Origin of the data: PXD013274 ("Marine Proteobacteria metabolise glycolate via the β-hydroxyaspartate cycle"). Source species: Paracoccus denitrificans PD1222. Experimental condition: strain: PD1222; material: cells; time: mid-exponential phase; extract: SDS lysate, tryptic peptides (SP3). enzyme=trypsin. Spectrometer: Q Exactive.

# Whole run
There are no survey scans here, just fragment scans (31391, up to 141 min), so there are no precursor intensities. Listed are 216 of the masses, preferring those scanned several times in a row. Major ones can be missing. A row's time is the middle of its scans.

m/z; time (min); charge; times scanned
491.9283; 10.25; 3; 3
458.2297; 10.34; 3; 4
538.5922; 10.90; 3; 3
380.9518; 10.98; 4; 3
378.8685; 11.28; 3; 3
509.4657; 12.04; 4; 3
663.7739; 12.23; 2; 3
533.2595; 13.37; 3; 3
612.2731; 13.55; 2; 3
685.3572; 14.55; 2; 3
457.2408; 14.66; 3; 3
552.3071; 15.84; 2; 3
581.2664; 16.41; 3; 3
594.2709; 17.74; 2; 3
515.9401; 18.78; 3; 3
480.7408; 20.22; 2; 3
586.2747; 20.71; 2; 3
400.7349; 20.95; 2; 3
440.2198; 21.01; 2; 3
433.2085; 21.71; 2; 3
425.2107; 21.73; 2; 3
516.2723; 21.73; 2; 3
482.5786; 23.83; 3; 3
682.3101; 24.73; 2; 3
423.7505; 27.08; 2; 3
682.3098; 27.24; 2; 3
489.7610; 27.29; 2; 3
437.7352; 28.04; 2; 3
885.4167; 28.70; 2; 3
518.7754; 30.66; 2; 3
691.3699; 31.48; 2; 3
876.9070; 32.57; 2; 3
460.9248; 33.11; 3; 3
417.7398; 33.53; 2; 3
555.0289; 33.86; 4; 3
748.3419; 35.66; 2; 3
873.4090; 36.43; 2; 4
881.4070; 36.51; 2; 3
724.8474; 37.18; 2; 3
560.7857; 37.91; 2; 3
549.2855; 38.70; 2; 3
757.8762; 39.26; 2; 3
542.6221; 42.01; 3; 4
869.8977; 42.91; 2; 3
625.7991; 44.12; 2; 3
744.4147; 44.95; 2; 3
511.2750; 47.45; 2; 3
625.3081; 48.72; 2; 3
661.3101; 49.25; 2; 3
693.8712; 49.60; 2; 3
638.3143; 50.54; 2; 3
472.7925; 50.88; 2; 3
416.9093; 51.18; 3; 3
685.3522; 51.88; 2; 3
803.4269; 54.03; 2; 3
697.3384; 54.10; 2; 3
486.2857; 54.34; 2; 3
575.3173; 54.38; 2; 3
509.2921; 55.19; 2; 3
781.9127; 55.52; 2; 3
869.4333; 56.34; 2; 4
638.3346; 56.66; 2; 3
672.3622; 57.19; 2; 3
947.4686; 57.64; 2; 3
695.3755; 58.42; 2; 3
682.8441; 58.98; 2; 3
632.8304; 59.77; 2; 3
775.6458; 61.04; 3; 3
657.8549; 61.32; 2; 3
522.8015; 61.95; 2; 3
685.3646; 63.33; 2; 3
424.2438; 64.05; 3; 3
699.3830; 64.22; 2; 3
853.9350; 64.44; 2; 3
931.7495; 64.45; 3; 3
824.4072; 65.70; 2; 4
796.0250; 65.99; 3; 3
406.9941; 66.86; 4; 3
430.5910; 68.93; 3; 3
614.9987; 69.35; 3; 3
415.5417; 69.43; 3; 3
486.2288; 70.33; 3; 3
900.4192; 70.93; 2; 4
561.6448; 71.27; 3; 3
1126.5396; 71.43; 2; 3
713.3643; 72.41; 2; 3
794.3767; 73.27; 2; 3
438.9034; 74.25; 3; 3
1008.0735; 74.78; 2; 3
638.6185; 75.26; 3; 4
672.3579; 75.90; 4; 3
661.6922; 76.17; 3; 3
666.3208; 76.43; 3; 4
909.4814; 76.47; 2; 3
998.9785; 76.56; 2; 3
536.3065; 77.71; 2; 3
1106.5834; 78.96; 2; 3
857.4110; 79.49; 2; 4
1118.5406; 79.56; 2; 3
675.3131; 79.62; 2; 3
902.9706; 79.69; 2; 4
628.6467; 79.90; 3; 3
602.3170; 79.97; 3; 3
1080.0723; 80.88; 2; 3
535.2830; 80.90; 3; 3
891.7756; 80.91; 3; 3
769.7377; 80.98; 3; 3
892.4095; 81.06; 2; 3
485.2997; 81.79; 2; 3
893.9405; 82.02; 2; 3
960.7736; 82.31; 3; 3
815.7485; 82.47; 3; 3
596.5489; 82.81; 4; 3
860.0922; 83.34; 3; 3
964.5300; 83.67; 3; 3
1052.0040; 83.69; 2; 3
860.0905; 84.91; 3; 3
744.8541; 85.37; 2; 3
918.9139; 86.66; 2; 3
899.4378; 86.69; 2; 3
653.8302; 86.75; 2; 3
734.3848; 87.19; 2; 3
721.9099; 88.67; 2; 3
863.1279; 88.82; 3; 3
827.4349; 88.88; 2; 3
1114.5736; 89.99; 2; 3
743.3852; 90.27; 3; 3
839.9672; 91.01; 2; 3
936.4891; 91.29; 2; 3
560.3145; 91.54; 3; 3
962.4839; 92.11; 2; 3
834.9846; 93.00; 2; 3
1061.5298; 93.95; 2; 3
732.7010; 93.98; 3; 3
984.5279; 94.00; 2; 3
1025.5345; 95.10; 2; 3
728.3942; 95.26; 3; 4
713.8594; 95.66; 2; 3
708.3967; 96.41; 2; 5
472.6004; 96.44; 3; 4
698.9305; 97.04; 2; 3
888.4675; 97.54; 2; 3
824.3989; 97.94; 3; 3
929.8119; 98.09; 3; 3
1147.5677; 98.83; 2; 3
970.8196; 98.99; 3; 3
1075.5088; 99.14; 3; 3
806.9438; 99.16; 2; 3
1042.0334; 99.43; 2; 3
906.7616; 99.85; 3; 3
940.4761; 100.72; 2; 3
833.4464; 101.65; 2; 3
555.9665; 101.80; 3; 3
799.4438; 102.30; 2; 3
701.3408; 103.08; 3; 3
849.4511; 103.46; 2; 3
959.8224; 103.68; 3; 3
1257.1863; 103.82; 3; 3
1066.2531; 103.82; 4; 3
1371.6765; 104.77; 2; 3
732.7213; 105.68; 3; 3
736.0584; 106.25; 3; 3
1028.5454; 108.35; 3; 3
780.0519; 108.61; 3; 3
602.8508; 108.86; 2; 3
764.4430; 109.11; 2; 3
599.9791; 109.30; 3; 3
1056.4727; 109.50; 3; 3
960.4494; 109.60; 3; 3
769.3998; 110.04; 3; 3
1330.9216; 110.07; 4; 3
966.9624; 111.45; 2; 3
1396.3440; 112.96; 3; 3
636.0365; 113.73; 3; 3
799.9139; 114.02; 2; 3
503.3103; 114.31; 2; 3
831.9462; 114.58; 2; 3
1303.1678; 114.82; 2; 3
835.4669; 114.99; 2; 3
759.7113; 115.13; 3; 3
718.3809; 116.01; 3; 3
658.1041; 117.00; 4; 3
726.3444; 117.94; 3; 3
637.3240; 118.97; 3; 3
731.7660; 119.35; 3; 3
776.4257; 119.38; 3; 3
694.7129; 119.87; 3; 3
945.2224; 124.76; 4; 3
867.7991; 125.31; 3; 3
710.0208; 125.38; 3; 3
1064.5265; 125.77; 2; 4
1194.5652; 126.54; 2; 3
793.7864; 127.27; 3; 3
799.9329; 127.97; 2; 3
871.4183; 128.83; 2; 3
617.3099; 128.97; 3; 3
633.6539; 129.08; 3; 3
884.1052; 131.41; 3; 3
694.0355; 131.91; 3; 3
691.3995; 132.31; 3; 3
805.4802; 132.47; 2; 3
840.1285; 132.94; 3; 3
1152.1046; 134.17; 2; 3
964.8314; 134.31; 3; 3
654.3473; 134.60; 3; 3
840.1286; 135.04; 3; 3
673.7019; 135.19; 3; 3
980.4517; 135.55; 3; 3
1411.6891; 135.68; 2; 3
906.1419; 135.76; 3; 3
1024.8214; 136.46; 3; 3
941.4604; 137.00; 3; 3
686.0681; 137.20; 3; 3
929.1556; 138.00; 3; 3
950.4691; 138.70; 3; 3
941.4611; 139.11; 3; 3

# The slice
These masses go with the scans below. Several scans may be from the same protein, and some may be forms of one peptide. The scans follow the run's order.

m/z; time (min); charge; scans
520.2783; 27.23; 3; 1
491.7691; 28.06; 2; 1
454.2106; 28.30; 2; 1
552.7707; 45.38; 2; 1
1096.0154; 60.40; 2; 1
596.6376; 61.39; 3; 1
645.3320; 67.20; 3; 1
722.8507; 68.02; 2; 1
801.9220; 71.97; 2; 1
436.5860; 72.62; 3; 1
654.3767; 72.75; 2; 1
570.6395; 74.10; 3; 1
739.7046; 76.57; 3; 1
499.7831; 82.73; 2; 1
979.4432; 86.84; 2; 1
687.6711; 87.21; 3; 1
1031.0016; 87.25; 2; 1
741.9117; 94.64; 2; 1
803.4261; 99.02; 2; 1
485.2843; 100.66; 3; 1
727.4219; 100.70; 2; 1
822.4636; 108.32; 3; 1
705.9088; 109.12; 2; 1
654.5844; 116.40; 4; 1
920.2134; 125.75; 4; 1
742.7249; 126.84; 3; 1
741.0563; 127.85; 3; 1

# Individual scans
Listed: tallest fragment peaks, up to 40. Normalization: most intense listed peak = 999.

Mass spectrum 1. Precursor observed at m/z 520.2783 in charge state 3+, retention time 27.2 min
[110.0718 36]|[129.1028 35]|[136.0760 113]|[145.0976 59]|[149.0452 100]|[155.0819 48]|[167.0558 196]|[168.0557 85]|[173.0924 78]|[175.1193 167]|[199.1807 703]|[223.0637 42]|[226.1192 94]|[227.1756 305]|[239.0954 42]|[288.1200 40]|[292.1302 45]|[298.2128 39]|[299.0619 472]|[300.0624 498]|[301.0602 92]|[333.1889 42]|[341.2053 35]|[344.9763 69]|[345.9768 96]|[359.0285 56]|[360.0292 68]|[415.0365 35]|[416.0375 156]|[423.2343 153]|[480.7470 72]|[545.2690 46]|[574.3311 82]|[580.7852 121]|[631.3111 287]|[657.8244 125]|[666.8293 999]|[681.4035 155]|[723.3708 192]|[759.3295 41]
Proposed peptide: LLATAEDRDQIASR (prob. 99%)
From: DSBA oxidoreductase (Pden_0952, A1B0L9)
Interpreted peaks: 145.0976 -> internal AT-CO, 155.0819 -> internal AT-H2O, 173.0924 -> internal AT, 175.1193 -> y1, 199.1807 -> a2, 227.1756 -> b2, 298.2128 -> b3, 333.1889 -> y3, 423.2343 -> y7²⁺, 480.7470 -> y8²⁺, 545.2690 -> y9²⁺, 574.3311 -> y5, 580.7852 -> y10²⁺, 631.3111 -> y11²⁺, 657.8244 -> y12-H2O²⁺, 666.8293 -> y12²⁺, 723.3708 -> y13²⁺

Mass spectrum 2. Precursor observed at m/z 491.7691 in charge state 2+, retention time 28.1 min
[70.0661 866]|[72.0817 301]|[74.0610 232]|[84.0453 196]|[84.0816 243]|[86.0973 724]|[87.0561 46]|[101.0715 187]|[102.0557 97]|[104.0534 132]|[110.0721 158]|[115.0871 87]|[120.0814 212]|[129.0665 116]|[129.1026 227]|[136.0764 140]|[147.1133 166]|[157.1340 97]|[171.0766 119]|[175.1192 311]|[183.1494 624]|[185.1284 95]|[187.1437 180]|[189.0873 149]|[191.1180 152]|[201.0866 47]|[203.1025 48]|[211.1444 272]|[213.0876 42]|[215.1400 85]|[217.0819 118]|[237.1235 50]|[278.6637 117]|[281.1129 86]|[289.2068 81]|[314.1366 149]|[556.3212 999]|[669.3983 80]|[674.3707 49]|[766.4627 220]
Proposed peptide: TDPLPGQVR (prob. 99%)
From: DSBA oxidoreductase (Pden_0952, A1B0L9)
Interpreted peaks: 70.0661 -> imm P, 72.0817 -> imm V, 74.0610 -> a1, 84.0453 -> imm Q-NH3, 86.0973 -> imm L/I, 101.0715 -> imm Q, 175.1192 -> y1, 183.1494 -> internal PL-CO, 189.0873 -> a2, 211.1444 -> internal PL, 213.0876 -> internal DP, 217.0819 -> b2, 278.6637 -> y5²⁺, 314.1366 -> b3, 556.3212 -> y5, 669.3983 -> y6, 766.4627 -> y7

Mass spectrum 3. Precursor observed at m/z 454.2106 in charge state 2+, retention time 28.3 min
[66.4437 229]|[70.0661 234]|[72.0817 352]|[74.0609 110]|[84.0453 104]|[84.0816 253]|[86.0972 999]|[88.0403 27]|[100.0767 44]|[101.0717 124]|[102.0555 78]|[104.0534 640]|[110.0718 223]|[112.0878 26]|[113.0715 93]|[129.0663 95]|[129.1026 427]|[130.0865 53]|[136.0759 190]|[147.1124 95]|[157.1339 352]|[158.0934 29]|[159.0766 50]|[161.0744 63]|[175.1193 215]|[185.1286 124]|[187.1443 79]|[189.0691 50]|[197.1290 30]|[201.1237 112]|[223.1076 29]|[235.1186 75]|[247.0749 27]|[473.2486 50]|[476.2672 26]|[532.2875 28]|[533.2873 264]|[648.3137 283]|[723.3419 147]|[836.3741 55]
Proposed peptide: AGMDGGMIR (prob. 99%)
From: DSBA oxidoreductase (Pden_0952, A1B0L9)
Interpreted peaks: 86.0972 -> imm L/I, 88.0403 -> imm D, 101.0717 -> a2, 104.0534 -> imm M, 112.0878 -> imm R-NH3, 129.0663 -> b2, 158.0934 -> y1-NH3, 161.0744 -> internal GM-CO, 175.1193 -> y1, 189.0691 -> internal GM, 247.0749 -> internal MD, 476.2672 -> y4, 533.2873 -> y5, 648.3137 -> y6, 836.3741 -> y8

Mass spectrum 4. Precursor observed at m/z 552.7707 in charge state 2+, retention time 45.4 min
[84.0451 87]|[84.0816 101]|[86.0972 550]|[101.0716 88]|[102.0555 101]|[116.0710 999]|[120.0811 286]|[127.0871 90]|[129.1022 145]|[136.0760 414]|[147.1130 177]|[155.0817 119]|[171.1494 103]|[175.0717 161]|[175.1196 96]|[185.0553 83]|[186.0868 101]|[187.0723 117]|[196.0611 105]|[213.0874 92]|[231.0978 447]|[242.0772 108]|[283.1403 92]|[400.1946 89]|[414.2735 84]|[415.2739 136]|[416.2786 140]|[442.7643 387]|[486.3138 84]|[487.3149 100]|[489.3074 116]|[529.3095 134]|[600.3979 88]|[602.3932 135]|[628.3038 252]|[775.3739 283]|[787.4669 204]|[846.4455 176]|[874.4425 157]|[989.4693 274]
Proposed peptide: RQDVEFVDP (prob. 99%)
From: Putative phage repressor (Pden_0975, A1B0P2)
Interpreted peaks: 84.0451 -> imm E-H2O, 101.0716 -> imm Q, 102.0555 -> imm E, 116.0710 -> y1, 120.0811 -> imm F, 213.0874 -> y2-H2O, 231.0978 -> y2, 400.1946 -> b3, 628.3038 -> b5, 775.3739 -> b6, 846.4455 -> a7, 874.4425 -> b7, 989.4693 -> b8

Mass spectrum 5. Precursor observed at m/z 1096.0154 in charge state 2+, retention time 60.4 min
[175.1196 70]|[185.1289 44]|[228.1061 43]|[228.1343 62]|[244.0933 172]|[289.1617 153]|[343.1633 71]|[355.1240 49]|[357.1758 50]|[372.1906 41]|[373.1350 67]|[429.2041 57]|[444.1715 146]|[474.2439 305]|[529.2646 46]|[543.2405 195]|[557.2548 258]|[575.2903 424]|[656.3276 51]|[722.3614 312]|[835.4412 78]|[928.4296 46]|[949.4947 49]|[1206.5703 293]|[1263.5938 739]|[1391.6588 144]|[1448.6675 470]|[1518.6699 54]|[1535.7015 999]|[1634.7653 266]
Proposed peptide: IAEDGAVSGQGPC[Carbamidomethyl]NLFTGQNR (prob. 99%)
From: DUF306 domain-containing protein (Pden_2838, A1B5X8)
Interpreted peaks: 175.1196 -> y1, 185.1289 -> b2, 228.1343 -> internal NL, 244.0933 -> internal DGA, 289.1617 -> y2, 343.1633 -> internal DGAV, 372.1906 -> internal VSGQ, 373.1350 -> internal AEDG, 429.2041 -> b4, 474.2439 -> y4, 529.2646 -> a6, 557.2548 -> b6, 575.2903 -> y5, 656.3276 -> b7, 722.3614 -> y6, 835.4412 -> y7, 928.4296 -> b10, 949.4947 -> y8, 1206.5703 -> y10, 1263.5938 -> y11, 1391.6588 -> y12, 1448.6675 -> y13, 1518.6699 -> y14-NH3, 1535.7015 -> y14, 1634.7653 -> y15

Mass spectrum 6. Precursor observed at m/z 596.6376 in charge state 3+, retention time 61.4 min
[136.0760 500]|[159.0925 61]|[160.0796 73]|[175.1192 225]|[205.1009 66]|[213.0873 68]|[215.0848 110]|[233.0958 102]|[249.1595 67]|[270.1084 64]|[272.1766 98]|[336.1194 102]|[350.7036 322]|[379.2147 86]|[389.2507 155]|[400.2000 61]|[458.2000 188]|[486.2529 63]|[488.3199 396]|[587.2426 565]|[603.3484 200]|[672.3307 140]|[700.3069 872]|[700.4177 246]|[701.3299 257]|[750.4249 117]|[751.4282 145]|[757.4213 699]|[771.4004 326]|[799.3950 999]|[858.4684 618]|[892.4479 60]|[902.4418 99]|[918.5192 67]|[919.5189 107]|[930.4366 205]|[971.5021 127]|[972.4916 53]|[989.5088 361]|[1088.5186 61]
Proposed peptide: REGDELVMTGPDVTIR (prob. 99%)
From: DUF306 domain-containing protein (Pden_2838, A1B5X8)
Interpreted peaks: 175.1192 -> y1, 205.1009 -> internal MT-CO, 213.0873 -> internal PD, 215.0848 -> internal MT-H2O, 233.0958 -> internal MT, 270.1084 -> internal GPD, 350.7036 -> y6²⁺, 379.2147 -> y7²⁺, 389.2507 -> y3, 400.2000 -> b7²⁺, 458.2000 -> b4, 486.2529 -> y9-H2O²⁺, 488.3199 -> y4, 587.2426 -> b5, 603.3484 -> y5, 757.4213 -> y7, 771.4004 -> a7, 799.3950 -> b7, 858.4684 -> y8, 902.4418 -> a8, 930.4366 -> b8, 971.5021 -> y9-H2O, 972.4916 -> y9-NH3, 989.5088 -> y9

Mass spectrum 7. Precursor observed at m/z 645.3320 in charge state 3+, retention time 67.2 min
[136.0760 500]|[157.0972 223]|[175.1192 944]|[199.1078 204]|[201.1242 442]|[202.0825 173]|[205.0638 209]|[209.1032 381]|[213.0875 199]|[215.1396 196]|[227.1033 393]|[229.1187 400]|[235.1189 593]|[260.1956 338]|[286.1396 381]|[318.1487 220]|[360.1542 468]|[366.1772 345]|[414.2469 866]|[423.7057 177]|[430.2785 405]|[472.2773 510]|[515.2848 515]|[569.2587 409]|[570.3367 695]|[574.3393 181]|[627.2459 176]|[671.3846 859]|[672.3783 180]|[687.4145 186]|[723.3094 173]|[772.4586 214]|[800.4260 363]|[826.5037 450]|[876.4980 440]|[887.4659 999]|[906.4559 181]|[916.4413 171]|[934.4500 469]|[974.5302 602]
Proposed peptide: PHPAMLESALSETGVPAAR (prob. 90%)
From: HAD-superfamily hydrolase, subfamily IA, variant 3 (Pden_0791, A1B059)
Interpreted peaks: 175.1192 -> y1, 235.1189 -> b2, 414.2469 -> y4, 570.3367 -> y6, 671.3846 -> y7, 800.4260 -> y8, 887.4659 -> y9, 906.4559 -> a9, 916.4413 -> b9-H2O, 934.4500 -> b9

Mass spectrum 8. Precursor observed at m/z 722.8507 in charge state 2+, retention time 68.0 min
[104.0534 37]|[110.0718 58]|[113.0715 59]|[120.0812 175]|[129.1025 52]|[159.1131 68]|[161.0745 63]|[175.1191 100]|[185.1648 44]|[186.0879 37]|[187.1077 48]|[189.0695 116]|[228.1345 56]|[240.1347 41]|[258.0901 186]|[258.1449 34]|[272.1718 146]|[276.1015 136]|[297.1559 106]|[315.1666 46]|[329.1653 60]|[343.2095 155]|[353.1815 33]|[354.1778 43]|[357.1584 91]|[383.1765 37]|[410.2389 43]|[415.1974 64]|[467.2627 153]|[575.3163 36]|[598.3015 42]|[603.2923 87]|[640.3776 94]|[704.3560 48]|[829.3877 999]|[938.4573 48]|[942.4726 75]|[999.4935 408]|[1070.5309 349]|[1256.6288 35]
Proposed peptide: GMSVAGLPEMEPAR (prob. 98%)
From: HAD-superfamily hydrolase, subfamily IA, variant 3 (Pden_0791, A1B059)
Interpreted peaks: 104.0534 -> imm M, 159.1131 -> internal SV-CO, 161.0745 -> a2, 175.1191 -> y1, 187.1077 -> internal SV, 189.0695 -> b2, 228.1345 -> internal VAG, 240.1347 -> internal SVA-H2O, 258.0901 -> b3-H2O, 258.1449 -> internal SVA, 276.1015 -> b3, 315.1666 -> internal SVAG, 343.2095 -> y3, 357.1584 -> b4-H2O, 415.1974 -> y7²⁺, 598.3015 -> b7-H2O, 603.2923 -> y5, 829.3877 -> y7, 942.4726 -> y8, 999.4935 -> y9, 1070.5309 -> y10, 1256.6288 -> y12

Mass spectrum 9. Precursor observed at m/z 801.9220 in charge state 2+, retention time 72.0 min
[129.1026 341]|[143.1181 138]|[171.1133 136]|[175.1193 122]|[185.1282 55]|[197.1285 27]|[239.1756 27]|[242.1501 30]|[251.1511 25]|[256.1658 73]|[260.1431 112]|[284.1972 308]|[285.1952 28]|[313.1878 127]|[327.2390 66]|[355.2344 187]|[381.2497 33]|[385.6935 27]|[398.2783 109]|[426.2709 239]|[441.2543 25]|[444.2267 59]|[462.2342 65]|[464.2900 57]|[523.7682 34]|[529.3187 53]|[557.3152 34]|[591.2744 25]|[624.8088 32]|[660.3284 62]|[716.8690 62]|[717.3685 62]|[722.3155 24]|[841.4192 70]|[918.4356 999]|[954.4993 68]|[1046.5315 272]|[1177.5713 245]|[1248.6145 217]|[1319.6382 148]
Proposed peptide: GILAAMKPVMEASER (prob. 99%)
From: DSBA oxidoreductase (Pden_0952, A1B0L9)
Interpreted peaks: 143.1181 -> a2, 171.1133 -> b2, 175.1193 -> y1, 185.1282 -> internal LA, 197.1285 -> internal PV, 256.1658 -> internal LAA, 260.1431 -> internal MK, 284.1972 -> b3, 327.2390 -> a4, 355.2344 -> b4, 398.2783 -> a5, 426.2709 -> b5, 462.2342 -> y4, 523.7682 -> y9²⁺, 529.3187 -> a6, 557.3152 -> b6, 591.2744 -> y5, 624.8088 -> y11²⁺, 660.3284 -> y12²⁺, 716.8690 -> y13²⁺, 717.3685 -> y13²⁺ isotope, 722.3155 -> y6, 918.4356 -> y8, 1046.5315 -> y9, 1177.5713 -> y10, 1248.6145 -> y11, 1319.6382 -> y12

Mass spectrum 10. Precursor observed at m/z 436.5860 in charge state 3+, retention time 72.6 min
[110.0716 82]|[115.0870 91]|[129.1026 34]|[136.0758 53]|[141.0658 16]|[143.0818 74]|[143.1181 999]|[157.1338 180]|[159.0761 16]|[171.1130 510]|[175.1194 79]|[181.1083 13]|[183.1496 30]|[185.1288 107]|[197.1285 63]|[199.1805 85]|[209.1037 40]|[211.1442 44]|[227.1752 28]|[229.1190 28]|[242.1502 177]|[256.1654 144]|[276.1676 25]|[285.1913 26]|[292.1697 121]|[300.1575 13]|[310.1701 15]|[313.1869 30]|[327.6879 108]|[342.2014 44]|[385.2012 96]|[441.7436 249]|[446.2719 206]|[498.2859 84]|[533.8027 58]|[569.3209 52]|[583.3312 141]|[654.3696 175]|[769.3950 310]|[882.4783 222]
Proposed peptide: GLAAILDAHGLTR (prob. 99%)
From: HAD-superfamily hydrolase, subfamily IA, variant 3 (Pden_0791, A1B059)
Interpreted peaks: 110.0716 -> imm H, 115.0870 -> internal AA-CO, 143.0818 -> internal AA, 143.1181 -> a2, 157.1338 -> internal LA-CO, 171.1130 -> b2, 175.1194 -> y1, 181.1083 -> internal AH-CO, 185.1288 -> internal LA, 199.1805 -> internal IL-CO, 209.1037 -> internal AH, 227.1752 -> internal IL, 229.1190 -> internal LD, 242.1502 -> b3, 256.1654 -> internal LAA, 276.1676 -> y2, 285.1913 -> a4, 292.1697 -> y5²⁺, 300.1575 -> internal LDA, 313.1869 -> b4, 327.6879 -> y6²⁺, 342.2014 -> internal ILD, 385.2012 -> y7²⁺, 441.7436 -> y8²⁺, 446.2719 -> y4, 498.2859 -> y9²⁺, 533.8027 -> y10²⁺, 569.3209 -> y11²⁺, 583.3312 -> y5, 769.3950 -> y7, 882.4783 -> y8

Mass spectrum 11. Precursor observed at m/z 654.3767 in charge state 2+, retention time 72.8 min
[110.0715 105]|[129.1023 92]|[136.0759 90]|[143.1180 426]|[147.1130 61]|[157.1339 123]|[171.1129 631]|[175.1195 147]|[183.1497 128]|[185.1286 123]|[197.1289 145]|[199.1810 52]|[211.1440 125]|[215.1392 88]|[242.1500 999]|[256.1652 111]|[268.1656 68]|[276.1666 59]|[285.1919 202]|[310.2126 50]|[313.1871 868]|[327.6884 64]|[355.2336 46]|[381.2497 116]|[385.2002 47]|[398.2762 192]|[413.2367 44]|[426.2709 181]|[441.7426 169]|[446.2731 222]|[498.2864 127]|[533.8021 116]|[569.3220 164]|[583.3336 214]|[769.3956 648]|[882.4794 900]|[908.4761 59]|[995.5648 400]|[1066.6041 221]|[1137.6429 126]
Same neutral mass as scan 10, at another charge and at about the same time. Shared peaks include scan 10's y6²⁺, y7, y7²⁺, y8, y8²⁺, y9²⁺, y10²⁺ and y11²⁺.
Proposed peptide: GLAAILDAHGLTR (prob. 99%)
From: HAD-superfamily hydrolase, subfamily IA, variant 3 (Pden_0791, A1B059)
Interpreted peaks: 110.0715 -> imm H, 143.1180 -> a2, 157.1339 -> internal LA-CO, 171.1129 -> b2, 175.1195 -> y1, 185.1286 -> internal LA, 197.1289 -> internal LT-H2O, 215.1392 -> internal LT, 242.1500 -> b3, 256.1652 -> internal LAA, 276.1666 -> y2, 285.1919 -> a4, 313.1871 -> b4, 327.6884 -> y6²⁺, 385.2002 -> y7²⁺, 398.2762 -> a5, 413.2367 -> internal AILD, 426.2709 -> b5, 441.7426 -> y8²⁺, 446.2731 -> y4, 498.2864 -> y9²⁺, 533.8021 -> y10²⁺, 569.3220 -> y11²⁺, 583.3336 -> y5, 769.3956 -> y7, 882.4794 -> y8, 995.5648 -> y9, 1066.6041 -> y10, 1137.6429 -> y11

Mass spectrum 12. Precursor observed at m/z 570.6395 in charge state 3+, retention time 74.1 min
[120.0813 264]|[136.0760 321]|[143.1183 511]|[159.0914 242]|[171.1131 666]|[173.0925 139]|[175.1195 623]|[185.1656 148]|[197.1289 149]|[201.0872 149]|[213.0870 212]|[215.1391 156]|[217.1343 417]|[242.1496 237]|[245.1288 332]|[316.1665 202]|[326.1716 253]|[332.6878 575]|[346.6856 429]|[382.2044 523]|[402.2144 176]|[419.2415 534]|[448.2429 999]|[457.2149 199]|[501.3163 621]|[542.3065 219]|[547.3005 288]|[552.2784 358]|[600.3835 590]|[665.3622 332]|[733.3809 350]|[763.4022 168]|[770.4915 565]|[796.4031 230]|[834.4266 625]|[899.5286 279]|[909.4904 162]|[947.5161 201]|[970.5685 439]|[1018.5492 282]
Proposed peptide: RPGHPFAITWQPFR (prob. 99%)
From: DSBA oxidoreductase (Pden_0952, A1B0L9)
Interpreted peaks: 120.0813 -> imm F, 159.0914 -> imm W, 175.1195 -> y1, 197.1289 -> internal IT-H2O, 215.1391 -> internal IT, 217.1343 -> internal PF-CO, 245.1288 -> internal PF, 316.1665 -> internal PFA, 346.6856 -> b6²⁺, 382.2044 -> b7²⁺, 402.2144 -> y3-NH3, 419.2415 -> y3, 448.2429 -> b4, 547.3005 -> y4, 733.3809 -> y5, 763.4022 -> b7, 834.4266 -> y6, 947.5161 -> y7, 1018.5492 -> y8

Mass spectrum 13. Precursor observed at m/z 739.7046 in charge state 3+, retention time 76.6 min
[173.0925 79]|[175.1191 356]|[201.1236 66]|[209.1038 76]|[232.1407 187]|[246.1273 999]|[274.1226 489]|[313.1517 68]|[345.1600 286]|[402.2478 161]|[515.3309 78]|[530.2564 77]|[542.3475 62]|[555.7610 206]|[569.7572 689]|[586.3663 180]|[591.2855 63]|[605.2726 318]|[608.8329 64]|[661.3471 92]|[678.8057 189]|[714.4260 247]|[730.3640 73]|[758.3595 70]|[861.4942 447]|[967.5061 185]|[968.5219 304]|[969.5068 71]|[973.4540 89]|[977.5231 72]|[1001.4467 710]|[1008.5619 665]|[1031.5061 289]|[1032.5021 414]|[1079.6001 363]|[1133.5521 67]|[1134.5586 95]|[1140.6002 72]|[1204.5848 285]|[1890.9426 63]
Proposed peptide: RAC[Carbamidomethyl]LQEGGEHAFFQALGAVR (prob. 99%)
From: DUF306 domain-containing protein (Pden_2838, A1B5X8)
Interpreted peaks: 175.1191 -> y1, 209.1038 -> internal HA, 246.1273 -> internal C[Carbamidomethyl]L-CO, 274.1226 -> internal C[Carbamidomethyl]L, 345.1600 -> internal AC[Carbamidomethyl]L, 402.2478 -> y4, 515.3309 -> y5, 569.7572 -> b10²⁺, 586.3663 -> y6, 605.2726 -> b11²⁺, 608.8329 -> y11²⁺, 678.8057 -> b12²⁺, 714.4260 -> y7, 730.3640 -> a6, 758.3595 -> b6, 861.4942 -> y8, 973.4540 -> a9, 1001.4467 -> b9, 1008.5619 -> y9, 1079.6001 -> y10

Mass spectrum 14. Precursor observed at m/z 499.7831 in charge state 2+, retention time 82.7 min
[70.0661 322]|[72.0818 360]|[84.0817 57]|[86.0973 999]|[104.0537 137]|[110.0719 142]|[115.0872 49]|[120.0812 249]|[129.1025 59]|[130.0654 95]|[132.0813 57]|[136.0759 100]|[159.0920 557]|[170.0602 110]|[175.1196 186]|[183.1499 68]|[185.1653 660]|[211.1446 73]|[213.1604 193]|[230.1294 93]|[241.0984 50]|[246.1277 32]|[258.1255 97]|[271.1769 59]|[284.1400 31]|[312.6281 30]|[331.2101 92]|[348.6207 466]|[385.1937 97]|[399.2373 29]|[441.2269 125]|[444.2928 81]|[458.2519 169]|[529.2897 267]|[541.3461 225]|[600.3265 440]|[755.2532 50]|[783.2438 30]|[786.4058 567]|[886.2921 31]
Proposed peptide: LVWAAPWR (prob. 99%)
From: Putative phage repressor (Pden_0975, A1B0P2)
Interpreted peaks: 70.0661 -> imm P, 72.0818 -> imm V, 86.0973 -> imm L/I, 159.0920 -> imm W, 175.1196 -> y1, 185.1653 -> a2, 213.1604 -> b2, 230.1294 -> internal WA-CO, 258.1255 -> internal WA, 284.1400 -> internal PW, 385.1937 -> y6-NH3²⁺, 399.2373 -> b3, 441.2269 -> y3-NH3, 458.2519 -> y3, 529.2897 -> y4, 600.3265 -> y5, 786.4058 -> y6

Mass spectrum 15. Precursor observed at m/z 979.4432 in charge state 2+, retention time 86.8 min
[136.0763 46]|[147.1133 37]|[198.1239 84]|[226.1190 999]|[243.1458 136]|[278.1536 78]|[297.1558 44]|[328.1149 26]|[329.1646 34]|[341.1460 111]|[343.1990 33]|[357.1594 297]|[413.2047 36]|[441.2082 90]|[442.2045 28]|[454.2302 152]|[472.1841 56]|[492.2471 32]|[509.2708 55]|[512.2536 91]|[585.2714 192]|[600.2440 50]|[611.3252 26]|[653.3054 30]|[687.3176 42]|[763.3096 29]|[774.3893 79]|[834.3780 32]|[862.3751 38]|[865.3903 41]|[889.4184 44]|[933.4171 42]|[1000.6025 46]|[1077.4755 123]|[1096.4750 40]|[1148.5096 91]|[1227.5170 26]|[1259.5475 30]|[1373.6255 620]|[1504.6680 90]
Proposed peptide: LDPQMPQAGMDYVAYMK (prob. 99%)
From: DSBA oxidoreductase (Pden_0952, A1B0L9)
Interpreted peaks: 136.0763 -> imm Y, 147.1133 -> y1, 198.1239 -> internal PQ-CO, 226.1190 -> internal PQ, 278.1536 -> y2, 297.1558 -> internal PQA, 341.1460 -> internal DPQ, 357.1594 -> internal PQM, 454.2302 -> b4, 472.1841 -> internal DPQM, 512.2536 -> y4, 585.2714 -> b5, 600.2440 -> internal PQAGMD, 611.3252 -> y5, 653.3054 -> internal PQMPQA, 687.3176 -> y12²⁺, 774.3893 -> y6, 865.3903 -> y15²⁺, 889.4184 -> y7, 1077.4755 -> y9, 1148.5096 -> y10, 1259.5475 -> y11-NH3, 1373.6255 -> y12, 1504.6680 -> y13

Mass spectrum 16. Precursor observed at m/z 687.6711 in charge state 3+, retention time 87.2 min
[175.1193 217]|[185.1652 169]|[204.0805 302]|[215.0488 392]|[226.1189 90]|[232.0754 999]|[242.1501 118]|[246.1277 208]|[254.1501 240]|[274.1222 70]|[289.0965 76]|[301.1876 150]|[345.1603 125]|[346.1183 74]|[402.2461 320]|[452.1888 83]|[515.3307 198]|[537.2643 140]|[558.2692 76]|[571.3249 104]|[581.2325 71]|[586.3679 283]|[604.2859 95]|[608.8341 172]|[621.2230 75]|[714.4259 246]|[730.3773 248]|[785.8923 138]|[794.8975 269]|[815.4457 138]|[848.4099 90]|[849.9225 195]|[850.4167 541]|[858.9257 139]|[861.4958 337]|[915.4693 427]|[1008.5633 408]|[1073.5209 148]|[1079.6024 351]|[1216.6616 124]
Compared with scan 13, this peptide measures about 156.10 Da lighter. Recurring here: scan 13's y4, y5, y6, y7, y8, y9, y10 and y11²⁺.
Proposed peptide: AC[Carbamidomethyl]LQEGGEHAFFQALGAVR (prob. 99%)
From: DUF306 domain-containing protein (Pden_2838, A1B5X8)
Interpreted peaks: 175.1193 -> y1, 204.0805 -> a2, 232.0754 -> b2, 242.1501 -> internal LQ, 246.1277 -> internal C[Carbamidomethyl]L-CO, 274.1222 -> internal C[Carbamidomethyl]L, 345.1603 -> b3, 402.2461 -> y4, 515.3307 -> y5, 586.3679 -> y6, 608.8341 -> y11²⁺, 714.4259 -> y7, 730.3773 -> y14²⁺, 785.8923 -> y15-H2O²⁺, 794.8975 -> y15²⁺, 849.9225 -> y16-H2O²⁺, 850.4167 -> y16-NH3²⁺, 858.9257 -> y16²⁺, 861.4958 -> y8, 915.4693 -> y17²⁺, 1008.5633 -> y9, 1079.6024 -> y10, 1216.6616 -> y11

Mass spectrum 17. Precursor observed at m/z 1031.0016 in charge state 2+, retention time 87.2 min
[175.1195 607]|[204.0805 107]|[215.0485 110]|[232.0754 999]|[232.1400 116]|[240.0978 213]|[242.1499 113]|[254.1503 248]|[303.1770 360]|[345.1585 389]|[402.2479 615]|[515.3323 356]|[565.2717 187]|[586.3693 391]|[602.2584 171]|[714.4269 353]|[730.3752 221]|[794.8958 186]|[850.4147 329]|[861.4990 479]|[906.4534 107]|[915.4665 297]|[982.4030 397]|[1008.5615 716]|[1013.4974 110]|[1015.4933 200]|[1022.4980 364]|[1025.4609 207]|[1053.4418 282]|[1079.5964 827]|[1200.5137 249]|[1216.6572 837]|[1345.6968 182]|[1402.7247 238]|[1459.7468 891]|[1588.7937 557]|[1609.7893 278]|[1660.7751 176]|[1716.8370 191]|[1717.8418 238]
The same neutral mass as scan 16, in a different charge state and at about the same time. The peaks in common include that scan's y7, y8, y9, y10, y11, y14²⁺, y15²⁺ and y17²⁺.
Proposed peptide: AC[Carbamidomethyl]LQEGGEHAFFQALGAVR (prob. 99%)
From: DUF306 domain-containing protein (Pden_2838, A1B5X8)
Interpreted peaks: 175.1195 -> y1, 204.0805 -> a2, 232.0754 -> b2, 242.1499 -> internal LQ, 345.1585 -> b3, 402.2479 -> y4, 515.3323 -> y5, 586.3693 -> y6, 602.2584 -> b5, 714.4269 -> y7, 730.3752 -> y14²⁺, 794.8958 -> y15²⁺, 850.4147 -> y16-NH3²⁺, 861.4990 -> y8, 906.4534 -> y17-H2O²⁺, 915.4665 -> y17²⁺, 982.4030 -> b9, 1008.5615 -> y9, 1022.4980 -> precursor-NH3²⁺, 1053.4418 -> b10, 1079.5964 -> y10, 1200.5137 -> b11, 1216.6572 -> y11, 1345.6968 -> y12, 1402.7247 -> y13, 1459.7468 -> y14, 1588.7937 -> y15, 1716.8370 -> y16, 1717.8418 -> y16 isotope

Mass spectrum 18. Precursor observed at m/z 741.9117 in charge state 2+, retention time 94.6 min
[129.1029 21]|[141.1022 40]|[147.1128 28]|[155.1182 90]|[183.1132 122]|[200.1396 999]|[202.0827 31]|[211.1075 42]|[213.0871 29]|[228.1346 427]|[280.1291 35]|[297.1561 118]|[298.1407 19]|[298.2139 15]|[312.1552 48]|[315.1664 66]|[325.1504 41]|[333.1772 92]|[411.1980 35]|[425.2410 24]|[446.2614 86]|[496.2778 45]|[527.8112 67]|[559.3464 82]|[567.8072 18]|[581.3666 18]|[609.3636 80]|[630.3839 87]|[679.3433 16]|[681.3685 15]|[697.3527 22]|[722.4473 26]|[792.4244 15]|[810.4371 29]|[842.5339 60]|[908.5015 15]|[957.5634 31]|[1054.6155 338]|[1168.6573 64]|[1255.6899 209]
Proposed peptide: NISNPDVLALIGEK (prob. 99%)
From: DSBA oxidoreductase (Pden_0952, A1B0L9)
Interpreted peaks: 129.1029 -> y1-H2O, 147.1128 -> y1, 200.1396 -> a2, 202.0827 -> internal SN, 211.1075 -> b2-NH3, 213.0871 -> internal PD, 228.1346 -> b2, 297.1561 -> b3-H2O, 298.1407 -> b3-NH3, 298.2139 -> internal LAL, 312.1552 -> internal PDV, 315.1664 -> b3, 333.1772 -> y3, 411.1980 -> b4-H2O, 425.2410 -> internal PDVL, 446.2614 -> y4, 496.2778 -> internal PDVLA, 527.8112 -> y10²⁺, 559.3464 -> y5, 609.3636 -> internal PDVLAL, 630.3839 -> y6, 842.5339 -> y8, 957.5634 -> y9, 1054.6155 -> y10, 1168.6573 -> y11, 1255.6899 -> y12

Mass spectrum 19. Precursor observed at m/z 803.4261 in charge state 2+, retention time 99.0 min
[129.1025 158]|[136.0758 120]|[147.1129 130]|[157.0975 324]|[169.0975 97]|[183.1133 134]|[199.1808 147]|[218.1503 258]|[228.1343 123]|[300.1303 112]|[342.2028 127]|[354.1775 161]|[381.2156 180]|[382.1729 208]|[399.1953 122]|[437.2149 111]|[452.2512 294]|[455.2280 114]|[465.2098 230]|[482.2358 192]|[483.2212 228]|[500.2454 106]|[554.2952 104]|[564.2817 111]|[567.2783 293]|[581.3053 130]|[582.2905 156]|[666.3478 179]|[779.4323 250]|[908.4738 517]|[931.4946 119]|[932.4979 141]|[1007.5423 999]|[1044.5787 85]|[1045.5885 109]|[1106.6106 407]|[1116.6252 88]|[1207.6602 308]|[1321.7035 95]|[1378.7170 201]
Proposed peptide: VGAGNTVVELVDAYAK (prob. 99%)
From: Putative phage repressor (Pden_0975, A1B0P2)
Interpreted peaks: 129.1025 -> a2, 136.0758 -> imm Y, 147.1129 -> y1, 157.0975 -> b2, 218.1503 -> y2, 228.1343 -> b3, 300.1303 -> internal GAGN, 342.2028 -> internal VEL, 381.2156 -> y3, 382.1729 -> b5-NH3, 399.1953 -> b5, 452.2512 -> y4, 482.2358 -> b6-H2O, 483.2212 -> b6-NH3, 500.2454 -> b6, 567.2783 -> y5, 581.3053 -> b7-H2O, 582.2905 -> b7-NH3, 666.3478 -> y6, 779.4323 -> y7, 908.4738 -> y8, 1007.5423 -> y9, 1106.6106 -> y10, 1207.6602 -> y11, 1321.7035 -> y12, 1378.7170 -> y13

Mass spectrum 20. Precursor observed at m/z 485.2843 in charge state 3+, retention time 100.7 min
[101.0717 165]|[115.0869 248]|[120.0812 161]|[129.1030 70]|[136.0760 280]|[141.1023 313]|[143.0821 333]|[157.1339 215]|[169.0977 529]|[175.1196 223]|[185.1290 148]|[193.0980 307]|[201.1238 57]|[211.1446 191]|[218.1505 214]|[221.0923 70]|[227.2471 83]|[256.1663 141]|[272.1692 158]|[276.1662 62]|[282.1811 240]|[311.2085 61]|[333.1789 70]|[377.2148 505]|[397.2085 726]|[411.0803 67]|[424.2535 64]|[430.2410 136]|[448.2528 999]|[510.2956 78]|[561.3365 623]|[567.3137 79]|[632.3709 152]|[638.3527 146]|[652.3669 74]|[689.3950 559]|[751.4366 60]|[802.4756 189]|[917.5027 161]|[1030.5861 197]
Proposed peptide: AALPALDLGALATTR (prob. 99%)
From: DUF306 domain-containing protein (Pden_2838, A1B5X8)
Interpreted peaks: 115.0869 -> a2, 141.1023 -> internal PA-CO, 143.0821 -> b2, 157.1339 -> internal AL-CO, 169.0977 -> internal PA, 175.1196 -> y1, 185.1290 -> internal AL, 211.1446 -> internal LP, 256.1663 -> b3, 272.1692 -> y5-H2O²⁺, 276.1662 -> y2, 282.1811 -> internal ALP, 377.2148 -> y3, 397.2085 -> internal PALD, 424.2535 -> b5, 430.2410 -> y4-H2O, 448.2528 -> y4, 510.2956 -> internal PALDL, 561.3365 -> y5, 567.3137 -> internal PALDLG, 632.3709 -> y6, 652.3669 -> b7, 689.3950 -> y7, 802.4756 -> y8, 917.5027 -> y9, 1030.5861 -> y10

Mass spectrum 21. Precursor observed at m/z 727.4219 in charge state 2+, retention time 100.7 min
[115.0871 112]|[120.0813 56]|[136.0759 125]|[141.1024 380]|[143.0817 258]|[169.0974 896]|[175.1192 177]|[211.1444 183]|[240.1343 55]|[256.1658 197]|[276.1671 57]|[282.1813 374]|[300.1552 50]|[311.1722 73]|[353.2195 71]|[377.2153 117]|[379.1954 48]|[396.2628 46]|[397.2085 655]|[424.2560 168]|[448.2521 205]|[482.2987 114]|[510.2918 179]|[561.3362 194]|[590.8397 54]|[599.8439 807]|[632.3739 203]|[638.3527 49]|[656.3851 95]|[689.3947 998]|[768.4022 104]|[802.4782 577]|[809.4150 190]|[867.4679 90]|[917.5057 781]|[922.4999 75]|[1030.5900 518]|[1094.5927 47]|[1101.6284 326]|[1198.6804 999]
The same neutral mass as scan 20, in a different charge state and at about the same time. The peaks in common include that scan's y3, y4, y5, y6, y7, y8, y9 and y10.
Proposed peptide: AALPALDLGALATTR (prob. 99%)
From: DUF306 domain-containing protein (Pden_2838, A1B5X8)
Interpreted peaks: 115.0871 -> a2, 141.1024 -> internal PA-CO, 143.0817 -> b2, 169.0974 -> internal PA, 175.1192 -> y1, 211.1444 -> internal LP, 256.1658 -> b3, 276.1671 -> y2, 282.1813 -> internal ALP, 300.1552 -> internal ALD, 353.2195 -> b4, 377.2153 -> y3, 396.2628 -> a5, 397.2085 -> internal PALD, 424.2560 -> b5, 448.2521 -> y4, 510.2918 -> internal PALDL, 561.3362 -> y5, 590.8397 -> y12-H2O²⁺, 599.8439 -> y12²⁺, 632.3739 -> y6, 656.3851 -> y13²⁺, 689.3947 -> y7, 802.4782 -> y8, 917.5057 -> y9, 1030.5900 -> y10, 1101.6284 -> y11, 1198.6804 -> y12
Likely co-fragmented peptide: IRPDSAQVLNYLGYSLVDR, 3+, precursor 727.06. Ions: 768.4022 -> b7, 809.4150 -> y7, 867.4679 -> b8, 922.4999 -> y8, 1094.5927 -> b10

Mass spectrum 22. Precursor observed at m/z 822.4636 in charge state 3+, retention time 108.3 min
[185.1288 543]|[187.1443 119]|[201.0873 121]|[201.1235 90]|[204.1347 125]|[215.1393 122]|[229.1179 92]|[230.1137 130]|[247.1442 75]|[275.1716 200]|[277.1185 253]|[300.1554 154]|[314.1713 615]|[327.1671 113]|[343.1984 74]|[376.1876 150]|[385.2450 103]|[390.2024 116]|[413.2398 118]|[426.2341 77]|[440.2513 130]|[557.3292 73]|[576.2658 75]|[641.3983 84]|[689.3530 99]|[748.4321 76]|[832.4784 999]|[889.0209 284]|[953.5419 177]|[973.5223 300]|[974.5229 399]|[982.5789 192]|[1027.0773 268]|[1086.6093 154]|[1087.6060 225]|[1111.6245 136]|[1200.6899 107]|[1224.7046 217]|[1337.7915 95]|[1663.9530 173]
Proposed peptide: IAEVFELPASAILEGQRPVAVAGK (prob. 99%)
From: Putative phage repressor (Pden_0975, A1B0P2)
Interpreted peaks: 185.1288 -> b2, 201.0873 -> internal AE, 201.1235 -> internal EV-CO, 204.1347 -> y2, 229.1179 -> internal EV, 230.1137 -> internal ASA, 247.1442 -> internal VF, 275.1716 -> y3, 277.1185 -> internal FE, 300.1554 -> internal AEV, 314.1713 -> b3, 327.1671 -> internal PASA, 343.1984 -> internal ASAI, 376.1876 -> internal EVF, 385.2450 -> a4, 390.2024 -> internal FEL, 413.2398 -> b4, 440.2513 -> internal PASAI, 641.3983 -> y7, 689.3530 -> b6, 748.4321 -> y15²⁺, 832.4784 -> y17²⁺, 889.0209 -> y18²⁺, 953.5419 -> y19²⁺, 982.5789 -> y10, 1027.0773 -> y20²⁺, 1087.6060 -> b21-NH3²⁺, 1111.6245 -> y11, 1224.7046 -> y12, 1337.7915 -> y13, 1663.9530 -> y17

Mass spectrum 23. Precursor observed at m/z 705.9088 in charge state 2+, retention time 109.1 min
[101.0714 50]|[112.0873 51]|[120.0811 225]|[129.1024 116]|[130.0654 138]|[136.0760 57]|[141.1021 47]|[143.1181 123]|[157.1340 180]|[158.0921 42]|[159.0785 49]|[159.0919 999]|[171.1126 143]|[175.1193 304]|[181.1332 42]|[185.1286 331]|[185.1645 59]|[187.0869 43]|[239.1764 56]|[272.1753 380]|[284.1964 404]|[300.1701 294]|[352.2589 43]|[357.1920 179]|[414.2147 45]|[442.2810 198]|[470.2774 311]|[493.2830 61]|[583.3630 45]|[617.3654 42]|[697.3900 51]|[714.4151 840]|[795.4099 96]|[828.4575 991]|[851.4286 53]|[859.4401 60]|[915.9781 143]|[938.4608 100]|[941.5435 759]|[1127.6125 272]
Proposed peptide: LGLWINPSLIER (prob. 99%)
From: DSBA oxidoreductase (Pden_0952, A1B0L9)
Interpreted peaks: 112.0873 -> imm R-NH3, 143.1181 -> a2, 158.0921 -> y1-NH3, 159.0919 -> imm W, 171.1126 -> b2, 175.1193 -> y1, 272.1753 -> internal LW-CO, 284.1964 -> b3, 300.1701 -> internal LW, 357.1920 -> internal GLW, 414.2147 -> internal WIN, 442.2810 -> a4, 470.2774 -> b4, 583.3630 -> b5, 617.3654 -> y5, 714.4151 -> y6, 828.4575 -> y7, 941.5435 -> y8, 1127.6125 -> y9

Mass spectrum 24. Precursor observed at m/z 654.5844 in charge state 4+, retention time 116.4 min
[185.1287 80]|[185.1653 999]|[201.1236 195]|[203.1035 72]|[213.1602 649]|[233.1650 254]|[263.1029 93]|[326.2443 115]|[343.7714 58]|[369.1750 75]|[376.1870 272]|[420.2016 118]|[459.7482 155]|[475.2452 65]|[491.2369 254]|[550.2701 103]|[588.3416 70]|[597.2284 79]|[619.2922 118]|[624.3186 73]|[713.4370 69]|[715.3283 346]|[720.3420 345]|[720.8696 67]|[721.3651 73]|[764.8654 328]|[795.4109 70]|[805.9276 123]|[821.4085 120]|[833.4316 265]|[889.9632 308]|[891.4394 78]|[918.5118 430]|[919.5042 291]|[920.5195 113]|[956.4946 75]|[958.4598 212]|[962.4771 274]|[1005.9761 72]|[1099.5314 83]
Proposed peptide: LVIFDIDGTLVDSQHEITQAMNR (prob. 99%)
From: HAD-superfamily hydrolase, subfamily IA, variant 3 (Pden_0791, A1B059)
Interpreted peaks: 185.1653 -> a2, 213.1602 -> b2, 263.1029 -> internal FD, 326.2443 -> b3, 376.1870 -> internal IFD, 420.2016 -> y3, 491.2369 -> y4, 550.2701 -> y9²⁺, 588.3416 -> b5, 619.2922 -> y5, 715.3283 -> y12²⁺, 720.3420 -> y6, 764.8654 -> y13²⁺, 821.4085 -> y14²⁺, 833.4316 -> y7, 891.4394 -> y16-H2O²⁺, 956.4946 -> b9-H2O, 962.4771 -> y8, 1005.9761 -> y18-NH3²⁺, 1099.5314 -> y9

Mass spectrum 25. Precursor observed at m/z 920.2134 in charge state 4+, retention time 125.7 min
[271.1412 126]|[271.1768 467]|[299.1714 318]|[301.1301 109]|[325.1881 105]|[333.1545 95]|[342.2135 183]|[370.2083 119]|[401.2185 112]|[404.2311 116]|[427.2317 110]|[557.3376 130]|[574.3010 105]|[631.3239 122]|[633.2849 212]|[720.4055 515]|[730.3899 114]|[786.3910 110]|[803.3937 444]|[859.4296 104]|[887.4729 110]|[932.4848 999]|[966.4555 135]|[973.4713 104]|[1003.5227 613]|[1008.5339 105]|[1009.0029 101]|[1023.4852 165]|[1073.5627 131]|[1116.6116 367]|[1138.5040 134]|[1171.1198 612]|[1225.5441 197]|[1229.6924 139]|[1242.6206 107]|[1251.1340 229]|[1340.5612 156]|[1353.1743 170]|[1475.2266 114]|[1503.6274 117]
Proposed peptide: AAGVAGFGVGWGFC[Carbamidomethyl]PVEELHAAGAHLIAPDYPALTR (prob. 90%)
From: HAD-superfamily hydrolase, subfamily IA, variant 3 (Pden_0791, A1B059)
Interpreted peaks: 271.1412 -> internal AAGA, 271.1768 -> a4, 299.1714 -> b4, 301.1301 -> internal GWG, 333.1545 -> internal AGFG, 342.2135 -> a5, 370.2083 -> b5, 427.2317 -> b6, 557.3376 -> y5, 574.3010 -> b7, 631.3239 -> b8, 720.4055 -> y6, 730.3899 -> b9, 887.4729 -> y17²⁺, 932.4848 -> y8, 1003.5227 -> y9, 1008.5339 -> y19²⁺, 1116.6116 -> y10, 1171.1198 -> y22²⁺, 1229.6924 -> y11, 1242.6206 -> y23-NH3²⁺, 1251.1340 -> y23²⁺, 1353.1743 -> y25²⁺

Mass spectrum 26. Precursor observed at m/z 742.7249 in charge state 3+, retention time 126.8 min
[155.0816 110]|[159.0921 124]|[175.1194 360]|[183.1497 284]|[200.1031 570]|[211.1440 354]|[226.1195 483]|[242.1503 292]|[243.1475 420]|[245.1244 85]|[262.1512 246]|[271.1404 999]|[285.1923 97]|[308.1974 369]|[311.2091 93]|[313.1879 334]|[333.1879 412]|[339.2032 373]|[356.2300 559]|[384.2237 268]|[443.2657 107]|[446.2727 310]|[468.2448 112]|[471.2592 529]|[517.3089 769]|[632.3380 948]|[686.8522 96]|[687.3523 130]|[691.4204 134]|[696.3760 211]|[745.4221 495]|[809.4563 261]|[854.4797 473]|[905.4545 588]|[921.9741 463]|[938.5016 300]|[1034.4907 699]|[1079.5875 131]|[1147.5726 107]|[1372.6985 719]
Proposed peptide: AAGALPPLYPGALEC[Carbamidomethyl]LDALASR (prob. 99%)
From: HAD-superfamily hydrolase, subfamily IA, variant 3 (Pden_0791, A1B059)
Interpreted peaks: 155.0816 -> internal PG, 175.1194 -> y1, 183.1497 -> internal LP-CO, 200.1031 -> b3, 211.1440 -> internal LP, 226.1195 -> internal PGA, 242.1503 -> internal GAL, 243.1475 -> a4, 245.1244 -> y2-NH3, 262.1512 -> y2, 271.1404 -> b4, 308.1974 -> internal LPP, 313.1879 -> internal AGAL, 333.1879 -> y3, 339.2032 -> internal GALP, 356.2300 -> a5, 384.2237 -> b5, 446.2727 -> y4, 468.2448 -> internal PGALE, 471.2592 -> internal PPLY, 517.3089 -> y5, 632.3380 -> y6, 686.8522 -> y13²⁺, 687.3523 -> y13²⁺ isotope, 691.4204 -> b8, 745.4221 -> y7, 854.4797 -> b9, 905.4545 -> y8, 921.9741 -> y17²⁺, 1034.4907 -> y9, 1079.5875 -> b12, 1147.5726 -> y10, 1372.6985 -> y13

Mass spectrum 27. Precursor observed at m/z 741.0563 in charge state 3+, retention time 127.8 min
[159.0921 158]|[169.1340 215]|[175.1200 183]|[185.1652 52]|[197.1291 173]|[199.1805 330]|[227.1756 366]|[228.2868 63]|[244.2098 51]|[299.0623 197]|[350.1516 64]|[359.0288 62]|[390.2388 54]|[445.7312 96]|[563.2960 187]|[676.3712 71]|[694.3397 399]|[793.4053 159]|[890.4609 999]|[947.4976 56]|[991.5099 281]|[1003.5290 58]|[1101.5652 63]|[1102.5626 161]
Proposed peptide: LLYWAGLEGVQTPVMSGLMR (prob. 90%)
From: DSBA oxidoreductase (Pden_0952, A1B0L9)
Interpreted peaks: 159.0921 -> imm W, 169.1340 -> internal PV-CO, 175.1200 -> y1, 197.1291 -> internal PV, 199.1805 -> a2, 227.1756 -> b2, 350.1516 -> internal YW, 390.2388 -> b3, 445.7312 -> y8²⁺, 563.2960 -> y5, 694.3397 -> y6, 793.4053 -> y7, 890.4609 -> y8, 991.5099 -> y9, 1003.5290 -> b9, 1101.5652 -> y10-H2O

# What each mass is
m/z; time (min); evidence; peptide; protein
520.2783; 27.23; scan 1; LLATAEDRDQIASR; DSBA oxidoreductase (A1B0L9)
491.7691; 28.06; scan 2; TDPLPGQVR; DSBA oxidoreductase (A1B0L9)
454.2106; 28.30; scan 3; AGMDGGMIR; DSBA oxidoreductase (A1B0L9)
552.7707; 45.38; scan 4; RQDVEFVDP; Putative phage repressor (A1B0P2)
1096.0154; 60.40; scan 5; IAEDGAVSGQGPC[Carbamidomethyl]NLFTGQNR; DUF306 domain-containing protein (A1B5X8)
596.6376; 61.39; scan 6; REGDELVMTGPDVTIR; DUF306 domain-containing protein (A1B5X8)
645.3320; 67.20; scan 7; PHPAMLESALSETGVPAAR; HAD-superfamily hydrolase, subfamily IA, variant 3 (A1B059)
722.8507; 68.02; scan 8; GMSVAGLPEMEPAR; HAD-superfamily hydrolase, subfamily IA, variant 3 (A1B059)
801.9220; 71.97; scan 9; GILAAMKPVMEASER; DSBA oxidoreductase (A1B0L9)
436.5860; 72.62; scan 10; GLAAILDAHGLTR; HAD-superfamily hydrolase, subfamily IA, variant 3 (A1B059)
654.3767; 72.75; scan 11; GLAAILDAHGLTR; HAD-superfamily hydrolase, subfamily IA, variant 3 (A1B059)
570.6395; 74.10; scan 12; RPGHPFAITWQPFR; DSBA oxidoreductase (A1B0L9)
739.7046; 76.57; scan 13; RAC[Carbamidomethyl]LQEGGEHAFFQALGAVR; DUF306 domain-containing protein (A1B5X8)
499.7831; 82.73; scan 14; LVWAAPWR; Putative phage repressor (A1B0P2)
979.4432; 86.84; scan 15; LDPQMPQAGMDYVAYMK; DSBA oxidoreductase (A1B0L9)
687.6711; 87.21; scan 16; AC[Carbamidomethyl]LQEGGEHAFFQALGAVR; DUF306 domain-containing protein (A1B5X8)
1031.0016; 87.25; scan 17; AC[Carbamidomethyl]LQEGGEHAFFQALGAVR; DUF306 domain-containing protein (A1B5X8)
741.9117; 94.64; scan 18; NISNPDVLALIGEK; DSBA oxidoreductase (A1B0L9)
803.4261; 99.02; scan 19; VGAGNTVVELVDAYAK; Putative phage repressor (A1B0P2)
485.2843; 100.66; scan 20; AALPALDLGALATTR; DUF306 domain-containing protein (A1B5X8)
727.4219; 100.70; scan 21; AALPALDLGALATTR; DUF306 domain-containing protein (A1B5X8)
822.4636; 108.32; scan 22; IAEVFELPASAILEGQRPVAVAGK; Putative phage repressor (A1B0P2)
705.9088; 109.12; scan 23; LGLWINPSLIER; DSBA oxidoreductase (A1B0L9)
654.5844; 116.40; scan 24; LVIFDIDGTLVDSQHEITQAMNR; HAD-superfamily hydrolase, subfamily IA, variant 3 (A1B059)
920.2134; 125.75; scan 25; AAGVAGFGVGWGFC[Carbamidomethyl]PVEELHAAGAHLIAPDYPALTR; HAD-superfamily hydrolase, subfamily IA, variant 3 (A1B059)
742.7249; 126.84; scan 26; AAGALPPLYPGALEC[Carbamidomethyl]LDALASR; HAD-superfamily hydrolase, subfamily IA, variant 3 (A1B059)
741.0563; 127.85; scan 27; LLYWAGLEGVQTPVMSGLMR; DSBA oxidoreductase (A1B0L9)

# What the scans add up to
- Scans 1, 2, 3, 9, 12, 15, 18, 23 and 27: 9 peptides of DSBA oxidoreductase (Pden_0952, A1B0L9). These scans cover residues 2-10, 36-66, 74-100, 110-129, 137-159 and 161-174 of its 219 residues.
- Scans 4, 14, 19 and 22: 4 peptides of Putative phage repressor (Pden_0975, A1B0P2). These scans cover residues 48-87, 183-190 and 195-203 of its 203 residues.
- Scans 5, 6, 13, 16, 17, 20 and 21: 5 peptides of DUF306 domain-containing protein (Pden_2838, A1B5X8). These scans cover residues 47-102 and 106-121 of its 127 residues.
- Scans 7, 8, 10, 11, 24, 25 and 26: 6 peptides of HAD-superfamily hydrolase, subfamily IA, variant 3 (Pden_0791, A1B059). These scans cover residues 3-39, 80-101, 116-128, 143-161 and 177-212 of its 220 residues.